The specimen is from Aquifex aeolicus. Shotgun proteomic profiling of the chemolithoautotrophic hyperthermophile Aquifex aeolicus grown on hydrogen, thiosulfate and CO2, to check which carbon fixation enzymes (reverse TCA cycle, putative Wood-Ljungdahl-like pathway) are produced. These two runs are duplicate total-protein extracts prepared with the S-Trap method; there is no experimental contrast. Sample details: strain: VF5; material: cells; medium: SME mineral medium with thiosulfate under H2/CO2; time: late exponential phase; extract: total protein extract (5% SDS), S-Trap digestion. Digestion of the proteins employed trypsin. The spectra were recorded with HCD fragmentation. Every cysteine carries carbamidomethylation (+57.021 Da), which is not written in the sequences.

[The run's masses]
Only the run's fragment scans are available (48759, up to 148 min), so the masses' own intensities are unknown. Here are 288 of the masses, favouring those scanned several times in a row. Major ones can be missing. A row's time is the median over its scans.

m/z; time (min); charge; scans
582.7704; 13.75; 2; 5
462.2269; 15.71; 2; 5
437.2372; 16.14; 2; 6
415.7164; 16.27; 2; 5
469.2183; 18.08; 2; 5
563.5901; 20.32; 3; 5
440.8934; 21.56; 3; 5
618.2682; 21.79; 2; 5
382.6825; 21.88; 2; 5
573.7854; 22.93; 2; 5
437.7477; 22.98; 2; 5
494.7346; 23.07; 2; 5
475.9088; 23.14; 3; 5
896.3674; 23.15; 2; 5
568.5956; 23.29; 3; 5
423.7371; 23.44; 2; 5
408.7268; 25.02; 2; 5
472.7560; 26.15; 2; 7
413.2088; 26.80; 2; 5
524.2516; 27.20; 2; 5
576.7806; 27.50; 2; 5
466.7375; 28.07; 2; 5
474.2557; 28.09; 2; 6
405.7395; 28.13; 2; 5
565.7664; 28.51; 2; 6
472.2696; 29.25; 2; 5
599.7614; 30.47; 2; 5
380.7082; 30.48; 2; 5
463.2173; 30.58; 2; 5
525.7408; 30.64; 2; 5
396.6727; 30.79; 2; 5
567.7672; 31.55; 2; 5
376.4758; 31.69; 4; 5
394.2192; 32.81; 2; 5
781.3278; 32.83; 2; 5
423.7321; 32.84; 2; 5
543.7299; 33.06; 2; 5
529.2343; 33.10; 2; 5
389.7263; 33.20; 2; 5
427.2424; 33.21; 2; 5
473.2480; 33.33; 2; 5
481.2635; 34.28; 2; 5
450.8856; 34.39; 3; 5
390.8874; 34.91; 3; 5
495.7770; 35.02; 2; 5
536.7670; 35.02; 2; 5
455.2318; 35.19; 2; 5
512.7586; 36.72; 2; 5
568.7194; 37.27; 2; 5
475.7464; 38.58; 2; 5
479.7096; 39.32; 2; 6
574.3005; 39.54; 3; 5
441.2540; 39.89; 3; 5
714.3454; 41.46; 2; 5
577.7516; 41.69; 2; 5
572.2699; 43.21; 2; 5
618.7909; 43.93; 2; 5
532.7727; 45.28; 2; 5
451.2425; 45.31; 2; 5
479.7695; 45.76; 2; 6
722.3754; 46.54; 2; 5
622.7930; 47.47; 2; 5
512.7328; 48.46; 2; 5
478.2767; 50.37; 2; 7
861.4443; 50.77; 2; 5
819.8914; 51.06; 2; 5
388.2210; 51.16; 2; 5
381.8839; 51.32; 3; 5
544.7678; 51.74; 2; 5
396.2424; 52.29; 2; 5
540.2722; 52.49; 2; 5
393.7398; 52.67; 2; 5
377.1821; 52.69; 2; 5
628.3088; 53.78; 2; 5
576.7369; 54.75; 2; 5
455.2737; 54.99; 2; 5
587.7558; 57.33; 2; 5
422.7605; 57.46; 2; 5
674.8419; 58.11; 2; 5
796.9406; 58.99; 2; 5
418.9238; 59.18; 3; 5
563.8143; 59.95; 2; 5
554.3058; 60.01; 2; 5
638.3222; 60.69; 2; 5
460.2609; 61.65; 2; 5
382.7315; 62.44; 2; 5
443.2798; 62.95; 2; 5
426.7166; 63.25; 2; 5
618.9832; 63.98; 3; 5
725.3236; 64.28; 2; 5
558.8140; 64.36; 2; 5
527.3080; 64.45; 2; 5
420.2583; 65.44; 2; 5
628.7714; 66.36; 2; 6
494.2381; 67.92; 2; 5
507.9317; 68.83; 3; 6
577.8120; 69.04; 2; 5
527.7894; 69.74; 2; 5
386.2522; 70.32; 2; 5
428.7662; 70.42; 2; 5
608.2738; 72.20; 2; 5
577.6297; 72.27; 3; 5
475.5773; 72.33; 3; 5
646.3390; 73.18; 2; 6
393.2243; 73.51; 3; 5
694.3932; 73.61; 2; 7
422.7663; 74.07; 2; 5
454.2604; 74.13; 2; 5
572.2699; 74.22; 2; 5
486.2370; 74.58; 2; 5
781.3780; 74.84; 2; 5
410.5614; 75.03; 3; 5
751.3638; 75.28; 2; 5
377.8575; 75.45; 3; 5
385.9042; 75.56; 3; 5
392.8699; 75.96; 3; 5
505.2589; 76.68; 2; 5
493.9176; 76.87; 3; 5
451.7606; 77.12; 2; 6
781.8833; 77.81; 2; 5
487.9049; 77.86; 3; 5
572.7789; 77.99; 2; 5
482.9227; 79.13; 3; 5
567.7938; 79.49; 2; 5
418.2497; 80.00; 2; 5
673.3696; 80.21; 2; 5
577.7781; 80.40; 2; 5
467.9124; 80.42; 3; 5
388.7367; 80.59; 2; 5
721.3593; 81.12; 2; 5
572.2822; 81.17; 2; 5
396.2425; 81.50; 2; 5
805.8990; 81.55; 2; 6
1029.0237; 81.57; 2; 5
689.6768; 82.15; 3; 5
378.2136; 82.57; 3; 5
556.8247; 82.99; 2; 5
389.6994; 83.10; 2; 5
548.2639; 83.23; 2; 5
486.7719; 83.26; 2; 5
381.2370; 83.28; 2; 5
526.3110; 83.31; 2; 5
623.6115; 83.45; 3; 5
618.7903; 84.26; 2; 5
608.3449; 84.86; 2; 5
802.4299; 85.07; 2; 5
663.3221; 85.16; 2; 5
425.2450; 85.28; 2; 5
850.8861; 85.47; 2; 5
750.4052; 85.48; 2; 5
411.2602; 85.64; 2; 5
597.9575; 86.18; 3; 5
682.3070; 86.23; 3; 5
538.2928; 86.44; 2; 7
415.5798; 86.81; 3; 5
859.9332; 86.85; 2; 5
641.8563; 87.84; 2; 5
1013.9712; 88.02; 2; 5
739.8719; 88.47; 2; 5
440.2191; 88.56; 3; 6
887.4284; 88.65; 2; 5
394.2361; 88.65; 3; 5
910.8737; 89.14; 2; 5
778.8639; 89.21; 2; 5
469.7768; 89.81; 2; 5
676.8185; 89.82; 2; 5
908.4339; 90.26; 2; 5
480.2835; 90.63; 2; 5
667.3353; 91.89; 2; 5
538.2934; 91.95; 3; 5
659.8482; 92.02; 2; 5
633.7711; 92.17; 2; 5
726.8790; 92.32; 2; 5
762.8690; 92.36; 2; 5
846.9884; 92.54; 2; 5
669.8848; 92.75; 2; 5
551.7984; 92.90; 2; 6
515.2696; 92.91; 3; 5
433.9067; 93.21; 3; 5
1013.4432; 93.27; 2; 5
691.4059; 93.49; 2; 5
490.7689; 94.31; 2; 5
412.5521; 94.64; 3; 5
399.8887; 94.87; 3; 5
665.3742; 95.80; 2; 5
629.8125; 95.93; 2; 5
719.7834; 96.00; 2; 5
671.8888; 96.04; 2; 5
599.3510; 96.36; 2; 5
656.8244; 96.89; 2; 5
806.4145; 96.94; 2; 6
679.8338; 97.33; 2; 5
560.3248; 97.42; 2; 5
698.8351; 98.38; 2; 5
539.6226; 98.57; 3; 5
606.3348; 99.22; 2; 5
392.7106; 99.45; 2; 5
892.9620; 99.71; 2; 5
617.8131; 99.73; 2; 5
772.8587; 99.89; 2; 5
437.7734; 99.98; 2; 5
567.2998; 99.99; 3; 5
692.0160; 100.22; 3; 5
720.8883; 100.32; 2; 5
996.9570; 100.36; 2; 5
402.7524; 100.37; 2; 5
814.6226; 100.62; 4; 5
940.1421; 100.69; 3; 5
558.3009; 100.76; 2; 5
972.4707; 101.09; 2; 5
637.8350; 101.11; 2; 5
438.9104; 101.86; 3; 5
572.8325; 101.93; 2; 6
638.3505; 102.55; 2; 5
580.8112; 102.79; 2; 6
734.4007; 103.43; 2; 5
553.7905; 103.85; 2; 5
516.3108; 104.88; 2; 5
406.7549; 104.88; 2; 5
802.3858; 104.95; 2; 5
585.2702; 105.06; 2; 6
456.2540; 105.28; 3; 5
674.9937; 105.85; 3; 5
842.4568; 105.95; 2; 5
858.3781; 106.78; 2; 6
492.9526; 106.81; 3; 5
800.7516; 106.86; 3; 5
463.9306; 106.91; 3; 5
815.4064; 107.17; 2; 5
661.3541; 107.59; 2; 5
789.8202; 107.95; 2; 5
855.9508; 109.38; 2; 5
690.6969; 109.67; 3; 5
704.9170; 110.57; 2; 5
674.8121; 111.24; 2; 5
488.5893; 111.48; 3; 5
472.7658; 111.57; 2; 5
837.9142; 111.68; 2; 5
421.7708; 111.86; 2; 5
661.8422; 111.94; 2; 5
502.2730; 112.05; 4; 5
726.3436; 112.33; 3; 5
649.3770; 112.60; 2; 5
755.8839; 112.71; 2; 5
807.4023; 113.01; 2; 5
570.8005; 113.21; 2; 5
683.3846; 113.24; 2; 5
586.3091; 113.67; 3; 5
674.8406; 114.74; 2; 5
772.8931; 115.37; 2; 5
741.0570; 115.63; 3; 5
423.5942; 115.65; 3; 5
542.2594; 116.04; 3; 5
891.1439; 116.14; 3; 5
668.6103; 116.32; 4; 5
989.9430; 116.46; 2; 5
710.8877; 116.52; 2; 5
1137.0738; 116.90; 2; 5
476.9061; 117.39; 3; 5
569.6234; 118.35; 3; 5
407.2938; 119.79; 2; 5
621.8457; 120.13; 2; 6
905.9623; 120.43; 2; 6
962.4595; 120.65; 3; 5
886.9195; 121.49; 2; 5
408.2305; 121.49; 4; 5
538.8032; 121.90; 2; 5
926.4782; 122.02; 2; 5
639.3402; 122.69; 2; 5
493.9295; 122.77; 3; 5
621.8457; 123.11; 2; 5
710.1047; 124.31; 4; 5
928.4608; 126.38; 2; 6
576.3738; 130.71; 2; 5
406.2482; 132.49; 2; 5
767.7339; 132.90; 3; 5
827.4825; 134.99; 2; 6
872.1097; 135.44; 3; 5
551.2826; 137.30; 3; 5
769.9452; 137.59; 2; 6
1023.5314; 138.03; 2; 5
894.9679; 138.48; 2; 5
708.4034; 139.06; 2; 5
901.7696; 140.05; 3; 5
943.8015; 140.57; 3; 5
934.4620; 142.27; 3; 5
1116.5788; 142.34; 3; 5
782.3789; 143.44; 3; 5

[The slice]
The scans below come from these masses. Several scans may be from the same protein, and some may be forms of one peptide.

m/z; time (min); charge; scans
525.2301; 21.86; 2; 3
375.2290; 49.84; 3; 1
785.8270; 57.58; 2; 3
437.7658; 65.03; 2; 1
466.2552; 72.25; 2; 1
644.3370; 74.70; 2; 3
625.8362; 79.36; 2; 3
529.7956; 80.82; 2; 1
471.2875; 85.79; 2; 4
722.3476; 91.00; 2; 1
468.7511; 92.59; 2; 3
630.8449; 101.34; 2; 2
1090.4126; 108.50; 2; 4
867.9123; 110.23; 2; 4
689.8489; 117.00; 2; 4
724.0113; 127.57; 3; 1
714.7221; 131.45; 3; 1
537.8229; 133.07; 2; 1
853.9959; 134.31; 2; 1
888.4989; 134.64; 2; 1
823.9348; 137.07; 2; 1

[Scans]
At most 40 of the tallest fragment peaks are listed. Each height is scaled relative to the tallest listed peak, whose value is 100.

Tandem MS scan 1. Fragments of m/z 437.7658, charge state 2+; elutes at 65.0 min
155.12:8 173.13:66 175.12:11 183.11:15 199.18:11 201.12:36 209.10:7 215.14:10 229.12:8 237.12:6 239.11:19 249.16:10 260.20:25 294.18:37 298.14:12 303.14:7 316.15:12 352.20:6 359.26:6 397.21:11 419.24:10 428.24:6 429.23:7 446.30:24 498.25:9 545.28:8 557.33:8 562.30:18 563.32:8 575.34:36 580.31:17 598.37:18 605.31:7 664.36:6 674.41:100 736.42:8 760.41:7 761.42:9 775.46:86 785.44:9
Sequences that fit:
1) VTVESVLK	confident
Protein: Polysaccharide chain length determinant N-terminal domain-containing protein (aq_506, O66795)
Interpreted peaks:
  173.13 a2
  183.11 b2-18
  201.12 b2
  215.14 y4-17^2
  229.12 int(VE)
  260.20 y2
  298.14 int(VES-18)
  316.15 int(VES)
  359.26 y3
  429.23 b4
  446.30 y4
  498.25 b5-18
  557.33 y5-18
  575.34 y5
  674.41 y6
  775.46 y7

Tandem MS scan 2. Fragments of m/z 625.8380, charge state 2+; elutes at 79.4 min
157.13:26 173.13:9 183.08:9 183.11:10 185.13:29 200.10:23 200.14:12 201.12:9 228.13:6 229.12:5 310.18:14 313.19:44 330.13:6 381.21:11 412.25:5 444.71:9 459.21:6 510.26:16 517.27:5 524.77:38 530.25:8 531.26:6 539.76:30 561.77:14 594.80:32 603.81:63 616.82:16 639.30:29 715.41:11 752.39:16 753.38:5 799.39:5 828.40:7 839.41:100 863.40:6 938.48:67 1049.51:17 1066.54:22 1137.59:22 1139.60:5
Sequences that fit:
1) IAQVSLEEAYK	confident
Protein: Polysaccharide chain length determinant N-terminal domain-containing protein (aq_506, O66795)
Interpreted peaks:
  157.13 a2
  173.13 int(SL-28)
  183.11 int(SL-18)
  185.13 b2
  200.10 int(AQ)
  200.14 int(QV-28)
  201.12 int(SL)
  228.13 int(QV)
  310.18 y2
  313.19 b3
  330.13 int(EEA)
  381.21 y3
  412.25 b4
  459.21 int(SLEE)
  510.26 y4
  524.77 y9-18^2
  639.30 y5
  752.39 y6
  839.41 y7
  938.48 y8
  1049.51 y9-17
  1066.54 y9
  1137.59 y10

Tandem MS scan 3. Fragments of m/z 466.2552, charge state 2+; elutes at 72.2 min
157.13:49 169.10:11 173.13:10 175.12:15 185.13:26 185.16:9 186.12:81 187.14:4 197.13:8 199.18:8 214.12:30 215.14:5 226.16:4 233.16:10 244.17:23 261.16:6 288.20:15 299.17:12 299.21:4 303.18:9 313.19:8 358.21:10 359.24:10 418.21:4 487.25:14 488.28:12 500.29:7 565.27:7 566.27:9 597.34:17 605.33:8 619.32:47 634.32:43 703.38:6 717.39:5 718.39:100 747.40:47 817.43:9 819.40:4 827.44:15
Sequences that fit:
1) NVVMEALR	confident
Protein: Endoribonuclease YicC-like N-terminal domain-containing protein (aq_770, O66969)
Interpreted peaks:
  175.12 y1
  186.12 a2
  214.12 b2
  288.20 y2
  313.19 b3
  359.24 y3
  488.28 y4
  619.32 y5
  718.39 y6
Probably co-isolated: ALLFENPK/2 at m/z 466.27, with b2 185.13, y2 244.17, y3 358.21, y4 487.25, y5 634.32, y6 747.40

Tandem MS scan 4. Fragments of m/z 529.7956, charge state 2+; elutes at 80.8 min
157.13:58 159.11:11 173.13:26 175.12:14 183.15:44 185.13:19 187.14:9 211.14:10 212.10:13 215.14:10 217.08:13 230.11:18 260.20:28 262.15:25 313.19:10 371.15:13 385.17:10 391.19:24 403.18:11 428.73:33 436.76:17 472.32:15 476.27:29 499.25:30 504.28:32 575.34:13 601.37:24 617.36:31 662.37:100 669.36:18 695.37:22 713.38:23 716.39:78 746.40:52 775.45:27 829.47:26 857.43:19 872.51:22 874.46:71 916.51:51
Sequences that fit:
1) AIQELLESR	confident
Protein: Endoribonuclease YicC-like N-terminal domain-containing protein (aq_770, O66969)
Interpreted peaks:
  157.13 a2
  175.12 y1
  185.13 b2
  262.15 y2
  313.19 b3
  391.19 y3
  428.73 y7-18^2
  504.28 y4
  617.36 y5
  746.40 y6
  857.43 y7-17
  874.46 y7

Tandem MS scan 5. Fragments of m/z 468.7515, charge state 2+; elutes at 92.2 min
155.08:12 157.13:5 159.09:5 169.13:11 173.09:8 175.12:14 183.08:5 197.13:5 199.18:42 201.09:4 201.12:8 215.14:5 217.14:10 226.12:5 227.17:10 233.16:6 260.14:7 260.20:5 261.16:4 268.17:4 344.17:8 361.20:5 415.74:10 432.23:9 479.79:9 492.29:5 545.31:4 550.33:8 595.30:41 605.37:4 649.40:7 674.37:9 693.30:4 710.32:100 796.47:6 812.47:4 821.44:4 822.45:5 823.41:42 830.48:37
Sequences that fit:
1) ILDYAWR	confident
Protein: Endoribonuclease YicC-like N-terminal domain-containing protein (aq_770, O66969)
Interpreted peaks:
  159.09 imm(W)
  175.12 y1
  199.18 a2
  227.17 b2
  344.17 y2-17
  361.20 y2
  432.23 y3
  595.30 y4
  693.30 y5-17
  710.32 y5
  823.41 y6

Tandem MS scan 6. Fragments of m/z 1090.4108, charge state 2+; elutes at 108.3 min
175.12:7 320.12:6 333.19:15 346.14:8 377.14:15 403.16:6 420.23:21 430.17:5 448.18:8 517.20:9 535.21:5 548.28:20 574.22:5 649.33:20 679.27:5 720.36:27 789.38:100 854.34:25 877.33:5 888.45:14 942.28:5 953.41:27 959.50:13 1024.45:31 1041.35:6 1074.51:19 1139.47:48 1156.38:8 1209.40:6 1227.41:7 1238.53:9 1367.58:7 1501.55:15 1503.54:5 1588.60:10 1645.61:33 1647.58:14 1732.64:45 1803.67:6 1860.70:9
Sequences that fit: no reliable match

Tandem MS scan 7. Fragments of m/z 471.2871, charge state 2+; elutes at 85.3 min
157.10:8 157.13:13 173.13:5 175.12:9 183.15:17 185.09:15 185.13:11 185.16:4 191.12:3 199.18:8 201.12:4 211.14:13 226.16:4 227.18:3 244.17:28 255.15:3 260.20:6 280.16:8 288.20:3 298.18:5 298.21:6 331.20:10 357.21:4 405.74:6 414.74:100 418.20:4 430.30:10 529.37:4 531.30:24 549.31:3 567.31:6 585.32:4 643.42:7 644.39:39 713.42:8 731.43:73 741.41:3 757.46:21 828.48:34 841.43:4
Sequences that fit:
1) LPSLSLSPK	confident
Protein: Uncharacterized protein aq_2144 (aq_2144, O67900)
Interpreted peaks:
  157.10 int(PS-28)
  173.13 int(SL-28)
  183.15 a2
  185.09 int(PS)
  201.12 int(SL)
  211.14 b2
  226.16 y2-18
  244.17 y2
  280.16 b3-18
  298.18 b3
  331.20 y3
  357.21 y7-18^2
  405.74 y8-18^2
  414.74 y8^2
  585.32 int(PSLSLS)
  713.42 y7-18
  731.43 y7
  828.48 y8

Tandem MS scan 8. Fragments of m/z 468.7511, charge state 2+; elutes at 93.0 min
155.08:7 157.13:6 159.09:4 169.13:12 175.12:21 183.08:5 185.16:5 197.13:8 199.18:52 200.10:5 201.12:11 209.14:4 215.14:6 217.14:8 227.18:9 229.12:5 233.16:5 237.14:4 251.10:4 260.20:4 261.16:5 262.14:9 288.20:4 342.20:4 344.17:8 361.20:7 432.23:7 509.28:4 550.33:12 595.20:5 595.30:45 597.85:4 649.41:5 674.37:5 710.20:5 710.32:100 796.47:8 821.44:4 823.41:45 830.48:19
Same precursor as scan 5. Recurring here: that scan's b2, y1, y2, y3, y4, y5 and y6.
Sequences that fit:
1) ILDYAWR	confident
Protein: Endoribonuclease YicC-like N-terminal domain-containing protein (aq_770, O66969)
Interpreted peaks:
  159.09 imm(W)
  175.12 y1
  199.18 a2
  201.12 int(LD-28)
  227.18 b2
  229.12 int(LD)
  342.20 b3
  344.17 y2-17
  361.20 y2
  432.23 y3
  595.30 y4
  710.32 y5
  823.41 y6

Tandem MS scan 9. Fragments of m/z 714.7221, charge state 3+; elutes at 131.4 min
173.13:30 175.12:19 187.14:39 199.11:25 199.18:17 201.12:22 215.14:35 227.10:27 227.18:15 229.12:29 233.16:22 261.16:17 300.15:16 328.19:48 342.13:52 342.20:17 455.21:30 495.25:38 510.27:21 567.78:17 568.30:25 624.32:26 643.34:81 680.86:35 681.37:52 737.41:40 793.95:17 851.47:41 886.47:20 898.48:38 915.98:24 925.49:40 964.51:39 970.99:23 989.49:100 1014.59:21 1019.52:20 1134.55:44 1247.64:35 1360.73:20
Sequences that fit:
1) LTPEDILLIDYEGRPVGGGK	confident
Protein: Methylthioribulose-1-phosphate dehydratase (mtnB, O67788)
Interpreted peaks:
  187.14 a2
  215.14 b2
  261.16 y3
  342.13 int(PED)
  342.20 int(DIL)
  455.21 int(PEDI)
  510.27 y10^2
  567.78 y11^2
  568.30 int(PEDIL)
  624.32 y12^2
  643.34 y18^3
  680.86 y13^2
  681.37 y13^2 13C
  737.41 y14^2
  793.95 y15^2
  851.47 y16^2
  915.98 y17^2
  964.51 y18^2
  1019.52 y10
  1134.55 y11
  1247.64 y12
  1360.73 y13

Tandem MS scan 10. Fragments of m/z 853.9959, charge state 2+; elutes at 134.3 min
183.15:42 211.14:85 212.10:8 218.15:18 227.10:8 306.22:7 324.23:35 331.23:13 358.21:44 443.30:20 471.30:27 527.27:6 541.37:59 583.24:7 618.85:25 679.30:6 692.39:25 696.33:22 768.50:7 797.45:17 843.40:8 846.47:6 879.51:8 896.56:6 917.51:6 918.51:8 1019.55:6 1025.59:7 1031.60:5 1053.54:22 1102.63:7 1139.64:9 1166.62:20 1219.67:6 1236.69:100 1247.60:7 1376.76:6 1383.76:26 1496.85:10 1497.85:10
Sequences that fit:
1) IPIFPNEQNIPLLAK	confident
Protein: Methylthioribulose-1-phosphate dehydratase (mtnB, O67788)
Interpreted peaks:
  183.15 a2
  211.14 b2
  212.10 int(PN)
  218.15 y2
  306.22 b3-18
  324.23 b3
  331.23 y3
  358.21 int(PIF)
  443.30 a4
  471.30 b4
  541.37 y5
  583.24 int(PNEQN)
  618.85 y11^2
  692.39 y12^2
  696.33 int(PNEQNI)
  768.50 y7
  797.45 y14^2
  896.56 y8
  1025.59 y9
  1053.54 b9
  1139.64 y10
  1166.62 b10
  1219.67 y11-17
  1236.69 y11
  1376.76 b12
  1383.76 y12
  1496.85 y13
  1497.85 y13 13C

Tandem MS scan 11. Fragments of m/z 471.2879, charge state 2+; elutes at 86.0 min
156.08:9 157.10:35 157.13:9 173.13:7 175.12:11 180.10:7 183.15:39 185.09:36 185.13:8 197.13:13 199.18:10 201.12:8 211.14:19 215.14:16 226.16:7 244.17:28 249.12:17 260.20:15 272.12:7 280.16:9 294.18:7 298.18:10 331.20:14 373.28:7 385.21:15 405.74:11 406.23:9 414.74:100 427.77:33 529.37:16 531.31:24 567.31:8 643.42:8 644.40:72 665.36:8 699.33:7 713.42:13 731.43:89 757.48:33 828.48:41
Same precursor as scan 7. The peaks in common include that scan's b2, b3, y2, y3, y7, y8 and y8^2.
Sequences that fit:
1) LPSLSLSPK	confident
Protein: Uncharacterized protein aq_2144 (aq_2144, O67900)
Interpreted peaks:
  157.10 int(PS-28)
  173.13 int(SL-28)
  183.15 a2
  185.09 int(PS)
  201.12 int(SL)
  211.14 b2
  226.16 y2-18
  244.17 y2
  280.16 b3-18
  298.18 b3
  331.20 y3
  385.21 int(PSLS)
  405.74 y8-18^2
  406.23 y8-17^2
  414.74 y8^2
  531.31 y5
  644.40 y6
  713.42 y7-18
  731.43 y7
  828.48 y8

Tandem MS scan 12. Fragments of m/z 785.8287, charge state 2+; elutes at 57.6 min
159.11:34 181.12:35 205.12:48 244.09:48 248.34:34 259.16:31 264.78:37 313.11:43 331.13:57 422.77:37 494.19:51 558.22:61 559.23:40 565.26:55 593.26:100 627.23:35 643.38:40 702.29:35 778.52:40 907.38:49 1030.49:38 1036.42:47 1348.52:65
Sequences that fit:
1) YSENVEGQENESVS	fairly confident
Protein: Polysaccharide chain length determinant N-terminal domain-containing protein (aq_506, O66795)
Interpreted peaks:
  205.12 y2
  313.11 int(SEN-18)
  331.13 int(SEN)
  494.19 b4
  565.26 a5
  593.26 b5
  907.38 b8
  1036.42 b9
  1348.52 b12-18

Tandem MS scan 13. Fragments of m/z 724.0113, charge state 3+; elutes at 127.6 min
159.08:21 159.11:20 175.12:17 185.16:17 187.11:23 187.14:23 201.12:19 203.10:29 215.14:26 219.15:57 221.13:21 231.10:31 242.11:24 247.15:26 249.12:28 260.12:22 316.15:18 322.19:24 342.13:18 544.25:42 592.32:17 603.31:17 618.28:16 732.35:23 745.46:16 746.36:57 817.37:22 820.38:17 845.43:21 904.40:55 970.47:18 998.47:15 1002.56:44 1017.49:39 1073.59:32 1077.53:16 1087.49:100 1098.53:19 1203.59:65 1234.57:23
Sequences that fit:
1) TGTITFSVEFPEDPHMAYK	fairly confident
Protein: Polysaccharide chain length determinant N-terminal domain-containing protein (aq_506, O66795)
Interpreted peaks:
  159.08 b2
  242.11 b3-18
  260.12 b3
  342.13 int(PED)
  544.25 y9^2
  603.31 b6-18
  746.36 y6
  1087.49 y9

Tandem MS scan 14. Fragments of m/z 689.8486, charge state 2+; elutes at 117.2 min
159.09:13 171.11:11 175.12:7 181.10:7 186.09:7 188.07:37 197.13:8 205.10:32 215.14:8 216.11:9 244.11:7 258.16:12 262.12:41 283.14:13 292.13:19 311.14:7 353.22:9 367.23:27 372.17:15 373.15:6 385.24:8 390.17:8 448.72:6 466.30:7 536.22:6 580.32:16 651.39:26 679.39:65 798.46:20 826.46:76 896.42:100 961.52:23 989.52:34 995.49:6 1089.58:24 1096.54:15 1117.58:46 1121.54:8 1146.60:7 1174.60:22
Sequences that fit: no reliable match

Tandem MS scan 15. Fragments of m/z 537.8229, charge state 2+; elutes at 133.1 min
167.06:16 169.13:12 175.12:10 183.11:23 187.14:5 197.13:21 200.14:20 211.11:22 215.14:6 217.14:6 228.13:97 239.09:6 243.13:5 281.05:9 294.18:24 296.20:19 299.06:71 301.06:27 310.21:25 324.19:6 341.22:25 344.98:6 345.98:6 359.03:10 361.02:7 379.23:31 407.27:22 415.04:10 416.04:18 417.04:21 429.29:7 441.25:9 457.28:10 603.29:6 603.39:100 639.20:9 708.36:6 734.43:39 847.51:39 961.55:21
Sequences that fit:
1) LNLMPVLFK	confident
Protein: Polysaccharide chain length determinant N-terminal domain-containing protein (aq_506, O66795)
Interpreted peaks:
  169.13 int(PV-28)
  197.13 int(PV)
  200.14 a2
  211.11 b2-17
  228.13 b2
  294.18 y2
  310.21 int(PVL)
  324.19 b3-17
  341.22 b3
  407.27 y3
  441.25 int(LMPV)
  457.28 int(PVLF)
  603.39 y5
  734.43 y6
  847.51 y7
  961.55 y8

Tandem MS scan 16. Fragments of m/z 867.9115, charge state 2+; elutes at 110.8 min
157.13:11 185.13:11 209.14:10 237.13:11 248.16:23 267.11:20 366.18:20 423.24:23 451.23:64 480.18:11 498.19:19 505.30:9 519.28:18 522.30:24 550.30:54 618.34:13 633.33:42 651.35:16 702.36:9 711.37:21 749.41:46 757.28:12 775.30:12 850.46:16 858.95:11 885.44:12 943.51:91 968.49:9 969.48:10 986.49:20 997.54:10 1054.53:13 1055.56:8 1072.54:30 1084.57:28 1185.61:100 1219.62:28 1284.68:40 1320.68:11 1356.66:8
Sequences that fit:
1) EGNNTFEPVEVDLSGK	fairly confident
Protein: Uncharacterized protein aq_2144 (aq_2144, O67900)
Interpreted peaks:
  498.19 b5-18
  519.28 y5
  618.34 y6
  775.30 b7-17
  943.51 y9
  1054.53 y10-18
  1072.54 y10
  1219.62 y11
  1320.68 y12
Probably co-isolated: AIEHVTSFTPFGSITK/2 at m/z 867.96, with b2 185.13, y2 248.16, b4 451.23, y5 505.30, b5 550.30, b6 651.35, y7 749.41, y8 850.46, b8 885.44, b9 986.49, y9 997.54, y11 1185.61, y12 1284.68

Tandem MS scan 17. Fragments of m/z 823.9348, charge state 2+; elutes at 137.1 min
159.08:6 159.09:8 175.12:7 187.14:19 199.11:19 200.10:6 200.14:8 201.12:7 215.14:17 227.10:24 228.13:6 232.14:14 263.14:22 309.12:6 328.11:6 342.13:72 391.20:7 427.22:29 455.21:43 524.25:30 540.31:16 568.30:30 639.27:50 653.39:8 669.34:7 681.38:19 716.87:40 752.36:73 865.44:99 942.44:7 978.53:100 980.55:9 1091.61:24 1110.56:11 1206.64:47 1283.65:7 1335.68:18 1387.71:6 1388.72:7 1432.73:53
Against scan 9, this peptide measures about 495.29 Da lighter. Shared peaks include that scan's b2. Shifted by that mass, divided by the ion's charge: that scan's y11 to 639.27 (y5 here), y12 to 752.36 (y6 here), y13 to 865.44 (y7 here), y18^2 to 716.87 (y12^2 here).
Sequences that fit:
1) LTPEDILLIDYEGR	confident
Protein: Methylthioribulose-1-phosphate dehydratase (mtnB, O67788)
Interpreted peaks:
  175.12 y1
  187.14 a2
  199.11 int(TP)
  215.14 b2
  227.10 int(PE)
  232.14 y2
  342.13 int(PED)
  455.21 int(PEDI)
  524.25 y4
  568.30 int(PEDIL)
  639.27 y5
  669.34 b6
  681.38 int(PEDILL)
  716.87 y12^2
  752.36 y6
  865.44 y7
  978.53 y8
  1091.61 y9
  1206.64 y10
  1335.68 y11
  1432.73 y12

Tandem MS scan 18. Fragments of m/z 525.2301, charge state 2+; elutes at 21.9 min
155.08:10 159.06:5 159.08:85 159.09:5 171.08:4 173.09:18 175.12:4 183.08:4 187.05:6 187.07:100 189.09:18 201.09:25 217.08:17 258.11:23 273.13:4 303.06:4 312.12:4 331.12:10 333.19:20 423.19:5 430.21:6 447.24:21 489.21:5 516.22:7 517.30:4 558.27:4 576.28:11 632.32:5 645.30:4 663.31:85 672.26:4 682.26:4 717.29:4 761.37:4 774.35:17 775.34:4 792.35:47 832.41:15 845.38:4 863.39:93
Sequences that fit:
1) GEAESENWK	confident
Protein: Endoribonuclease YicC-like N-terminal domain-containing protein (aq_770, O66969)
Interpreted peaks:
  159.08 a2
  159.09 imm(W)
  173.09 int(EA-28)
  183.08 int(EA-18)
  187.07 b2
  189.09 int(ES-28)
  201.09 int(EA)
  217.08 int(ES)
  258.11 b3
  331.12 int(SEN)
  333.19 y2
  423.19 y7-18^2
  430.21 y3-17
  447.24 y3
  516.22 parent-18^2
  558.27 y4-18
  576.28 y4
  645.30 y5-18
  663.31 y5
  774.35 y6-18
  792.35 y6
  845.38 y7-18
  863.39 y7

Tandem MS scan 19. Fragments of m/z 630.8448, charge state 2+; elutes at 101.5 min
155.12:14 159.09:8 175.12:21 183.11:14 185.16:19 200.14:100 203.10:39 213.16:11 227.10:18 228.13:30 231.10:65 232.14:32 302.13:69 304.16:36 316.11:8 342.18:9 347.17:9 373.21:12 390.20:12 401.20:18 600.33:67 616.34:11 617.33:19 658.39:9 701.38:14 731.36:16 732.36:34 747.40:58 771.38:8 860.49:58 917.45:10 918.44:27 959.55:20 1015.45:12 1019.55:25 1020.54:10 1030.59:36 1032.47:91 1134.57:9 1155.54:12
Sequences that fit:
1) TEAVIFPIGGEK	confident
Protein: Polysaccharide chain length determinant N-terminal domain-containing protein (aq_506, O66795)
Interpreted peaks:
  185.16 int(VI-28)
  203.10 a2
  213.16 int(VI)
  228.13 int(IGG)
  231.10 b2
  302.13 b3
  373.21 a4
  390.20 y4
  401.20 b4
  600.33 y6
  747.40 y7
  860.49 y8
  959.55 y9
  1030.59 y10

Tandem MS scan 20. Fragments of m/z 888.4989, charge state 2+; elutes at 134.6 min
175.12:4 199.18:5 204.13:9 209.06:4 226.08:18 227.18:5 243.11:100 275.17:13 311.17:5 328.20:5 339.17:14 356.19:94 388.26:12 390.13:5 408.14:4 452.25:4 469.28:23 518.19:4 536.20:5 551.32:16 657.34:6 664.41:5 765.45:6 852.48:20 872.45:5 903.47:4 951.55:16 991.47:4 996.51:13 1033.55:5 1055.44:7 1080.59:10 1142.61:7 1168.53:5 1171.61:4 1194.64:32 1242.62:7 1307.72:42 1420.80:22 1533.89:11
Sequences that fit:
1) NQLIINEVSTLYLAGK	confident
Protein: Uncharacterized protein aq_2144 (aq_2144, O67900)
Interpreted peaks:
  199.18 int(LI-28)
  204.13 y2
  226.08 b2-17
  227.18 int(LI)
  243.11 b2
  275.17 y3
  328.20 a3
  339.17 b3-17
  356.19 b3
  388.26 y4
  452.25 b4-17
  469.28 b4
  551.32 y5
  664.41 y6
  765.45 y7
  852.48 y8
  951.55 y9
  1080.59 y10
  1194.64 y11
  1307.72 y12
  1420.80 y13
  1533.89 y14

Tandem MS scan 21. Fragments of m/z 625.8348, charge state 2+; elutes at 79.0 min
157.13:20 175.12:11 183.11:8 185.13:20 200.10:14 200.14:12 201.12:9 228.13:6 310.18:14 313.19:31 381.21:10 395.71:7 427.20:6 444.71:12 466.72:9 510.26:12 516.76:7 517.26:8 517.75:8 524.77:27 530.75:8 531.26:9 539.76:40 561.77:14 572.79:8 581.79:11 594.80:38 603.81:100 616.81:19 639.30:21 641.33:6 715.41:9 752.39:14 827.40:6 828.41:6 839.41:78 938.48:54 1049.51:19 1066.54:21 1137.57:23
The same precursor as scan 2 and at about the same time. The peaks in common include that scan's y3, y4, y5, y6, y7, y8, y9 and y10.
Sequences that fit:
1) IAQVSLEEAYK	confident
Protein: Polysaccharide chain length determinant N-terminal domain-containing protein (aq_506, O66795)
Interpreted peaks:
  157.13 a2
  183.11 int(SL-18)
  185.13 b2
  200.10 int(AQ)
  200.14 int(QV-28)
  201.12 int(SL)
  228.13 int(QV)
  310.18 y2
  313.19 b3
  381.21 y3
  510.26 y4
  524.77 y9-18^2
  639.30 y5
  752.39 y6
  839.41 y7
  938.48 y8
  1049.51 y9-17
  1066.54 y9
  1137.57 y10

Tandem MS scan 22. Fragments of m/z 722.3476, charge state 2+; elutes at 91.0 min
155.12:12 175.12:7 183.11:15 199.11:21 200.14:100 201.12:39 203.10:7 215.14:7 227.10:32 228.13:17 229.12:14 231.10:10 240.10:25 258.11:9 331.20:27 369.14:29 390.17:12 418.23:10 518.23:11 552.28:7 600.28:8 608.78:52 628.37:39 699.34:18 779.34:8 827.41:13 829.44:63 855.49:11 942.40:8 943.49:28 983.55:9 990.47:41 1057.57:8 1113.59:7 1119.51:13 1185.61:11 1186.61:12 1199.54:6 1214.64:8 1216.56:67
Sequences that fit:
1) NLPEYQFNYQK	confident
Protein: Polysaccharide chain length determinant N-terminal domain-containing protein (aq_506, O66795)
Interpreted peaks:
  199.11 int(PE-28)
  200.14 a2
  227.10 int(PE)
  228.13 b2
  390.17 int(PEY)
  518.23 int(PEYQ)
  552.28 y4
  608.78 y9^2
  699.34 y5
  779.34 int(PEYQFN)
  827.41 y6
  990.47 y7
  1119.51 y8
  1199.54 y9-17
  1216.56 y9
Probably co-isolated: DITEQNLPLSPSK/2 at m/z 721.38, with b2 229.12, y3 331.20, y4 418.23, y6 628.37, y8 855.49, y9 983.55

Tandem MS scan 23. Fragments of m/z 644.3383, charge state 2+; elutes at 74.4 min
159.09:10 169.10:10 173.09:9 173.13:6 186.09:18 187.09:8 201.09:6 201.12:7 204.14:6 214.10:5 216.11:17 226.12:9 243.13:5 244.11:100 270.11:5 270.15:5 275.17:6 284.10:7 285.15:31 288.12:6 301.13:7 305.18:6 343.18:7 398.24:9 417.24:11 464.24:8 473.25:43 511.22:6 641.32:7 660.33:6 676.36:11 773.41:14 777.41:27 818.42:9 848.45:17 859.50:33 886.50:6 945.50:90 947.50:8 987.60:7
Sequences that fit:
1) GWVPATSGNISAK	confident
Protein: Methylthioribulose-1-phosphate dehydratase (mtnB, O67788)
Interpreted peaks:
  159.09 imm(W)
  169.10 int(PA)
  173.09 int(AT)
  201.12 y2-17
  216.11 a2
  244.11 b2
  270.15 int(PAT)
  285.15 int(GNI)
  305.18 y3
  343.18 b3
  464.24 y10-18^2
  473.25 y10^2
  676.36 y7
  777.41 y8
  848.45 y9
  945.50 y10

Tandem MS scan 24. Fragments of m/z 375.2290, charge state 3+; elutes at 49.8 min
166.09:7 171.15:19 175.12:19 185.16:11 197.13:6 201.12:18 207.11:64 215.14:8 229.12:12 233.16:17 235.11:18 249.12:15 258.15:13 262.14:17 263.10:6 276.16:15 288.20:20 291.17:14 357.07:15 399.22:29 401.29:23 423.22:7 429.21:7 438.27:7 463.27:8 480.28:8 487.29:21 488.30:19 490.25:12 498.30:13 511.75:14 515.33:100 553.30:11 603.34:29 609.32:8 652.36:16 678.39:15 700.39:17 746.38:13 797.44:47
Sequences that fit:
1) VVKPPIDVEK	confident
Protein: Endoribonuclease YicC-like N-terminal domain-containing protein (aq_770, O66969)
Interpreted peaks:
  171.15 a2
  258.15 y2-18
  276.16 y2
  399.22 y7^2
  423.22 int(PPID)
  463.27 y8^2
  480.28 b9-18^2
  490.25 y4
  603.34 y5
  700.39 y6
  797.44 y7

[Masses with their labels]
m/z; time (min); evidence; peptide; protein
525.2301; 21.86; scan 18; GEAESENWK; Endoribonuclease YicC-like N-terminal domain-containing protein (O66969)
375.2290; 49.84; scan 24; VVKPPIDVEK; Endoribonuclease YicC-like N-terminal domain-containing protein (O66969)
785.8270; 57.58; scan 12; YSENVEGQENESVS; Polysaccharide chain length determinant N-terminal domain-containing protein (O66795)
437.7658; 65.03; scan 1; VTVESVLK; Polysaccharide chain length determinant N-terminal domain-containing protein (O66795)
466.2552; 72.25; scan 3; NVVMEALR; Endoribonuclease YicC-like N-terminal domain-containing protein (O66969)
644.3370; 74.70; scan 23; GWVPATSGNISAK; mtnB
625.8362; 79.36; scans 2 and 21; IAQVSLEEAYK; Polysaccharide chain length determinant N-terminal domain-containing protein (O66795)
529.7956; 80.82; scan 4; AIQELLESR; Endoribonuclease YicC-like N-terminal domain-containing protein (O66969)
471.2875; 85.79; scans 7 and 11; LPSLSLSPK; aq_2144
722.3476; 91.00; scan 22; NLPEYQFNYQK; Polysaccharide chain length determinant N-terminal domain-containing protein (O66795)
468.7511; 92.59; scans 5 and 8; ILDYAWR; Endoribonuclease YicC-like N-terminal domain-containing protein (O66969)
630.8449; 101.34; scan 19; TEAVIFPIGGEK; Polysaccharide chain length determinant N-terminal domain-containing protein (O66795)
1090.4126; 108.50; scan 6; unknown; -
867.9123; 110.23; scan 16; EGNNTFEPVEVDLSGK; aq_2144
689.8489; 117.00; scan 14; unknown; -
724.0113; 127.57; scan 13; TGTITFSVEFPEDPHMAYK; Polysaccharide chain length determinant N-terminal domain-containing protein (O66795)
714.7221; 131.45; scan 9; LTPEDILLIDYEGRPVGGGK; mtnB
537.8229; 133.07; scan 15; LNLMPVLFK; Polysaccharide chain length determinant N-terminal domain-containing protein (O66795)
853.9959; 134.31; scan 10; IPIFPNEQNIPLLAK; mtnB
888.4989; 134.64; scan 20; NQLIINEVSTLYLAGK; aq_2144
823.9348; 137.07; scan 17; LTPEDILLIDYEGR; mtnB

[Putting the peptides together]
- Scans 1, 2, 12, 13, 15, 19, 21 and 22: 7 peptides of Polysaccharide chain length determinant N-terminal domain-containing protein (aq_506, O66795). These scans cover residues 105-116, 137-144, 156-164, 205-234, 328-338 and 420-433 of its 433 residues.
- Scans 3, 4, 5, 8, 18 and 24: 5 peptides of Endoribonuclease YicC-like N-terminal domain-containing protein (aq_770, O66969). These scans cover residues 10-18, 71-80, 104-110, 125-132 and 134-142 of its 152 residues.
- Scans 7, 11, 16 and 20: 3 peptides of Uncharacterized protein aq_2144 (aq_2144, O67900). These scans cover residues 16-24, 44-59 and 240-255 of its 298 residues.
- Scans 9, 10, 17 and 23: 4 peptides of Methylthioribulose-1-phosphate dehydratase (mtnB, O67788). These scans cover residues 27-39, 57-76 and 140-154 of its 208 residues.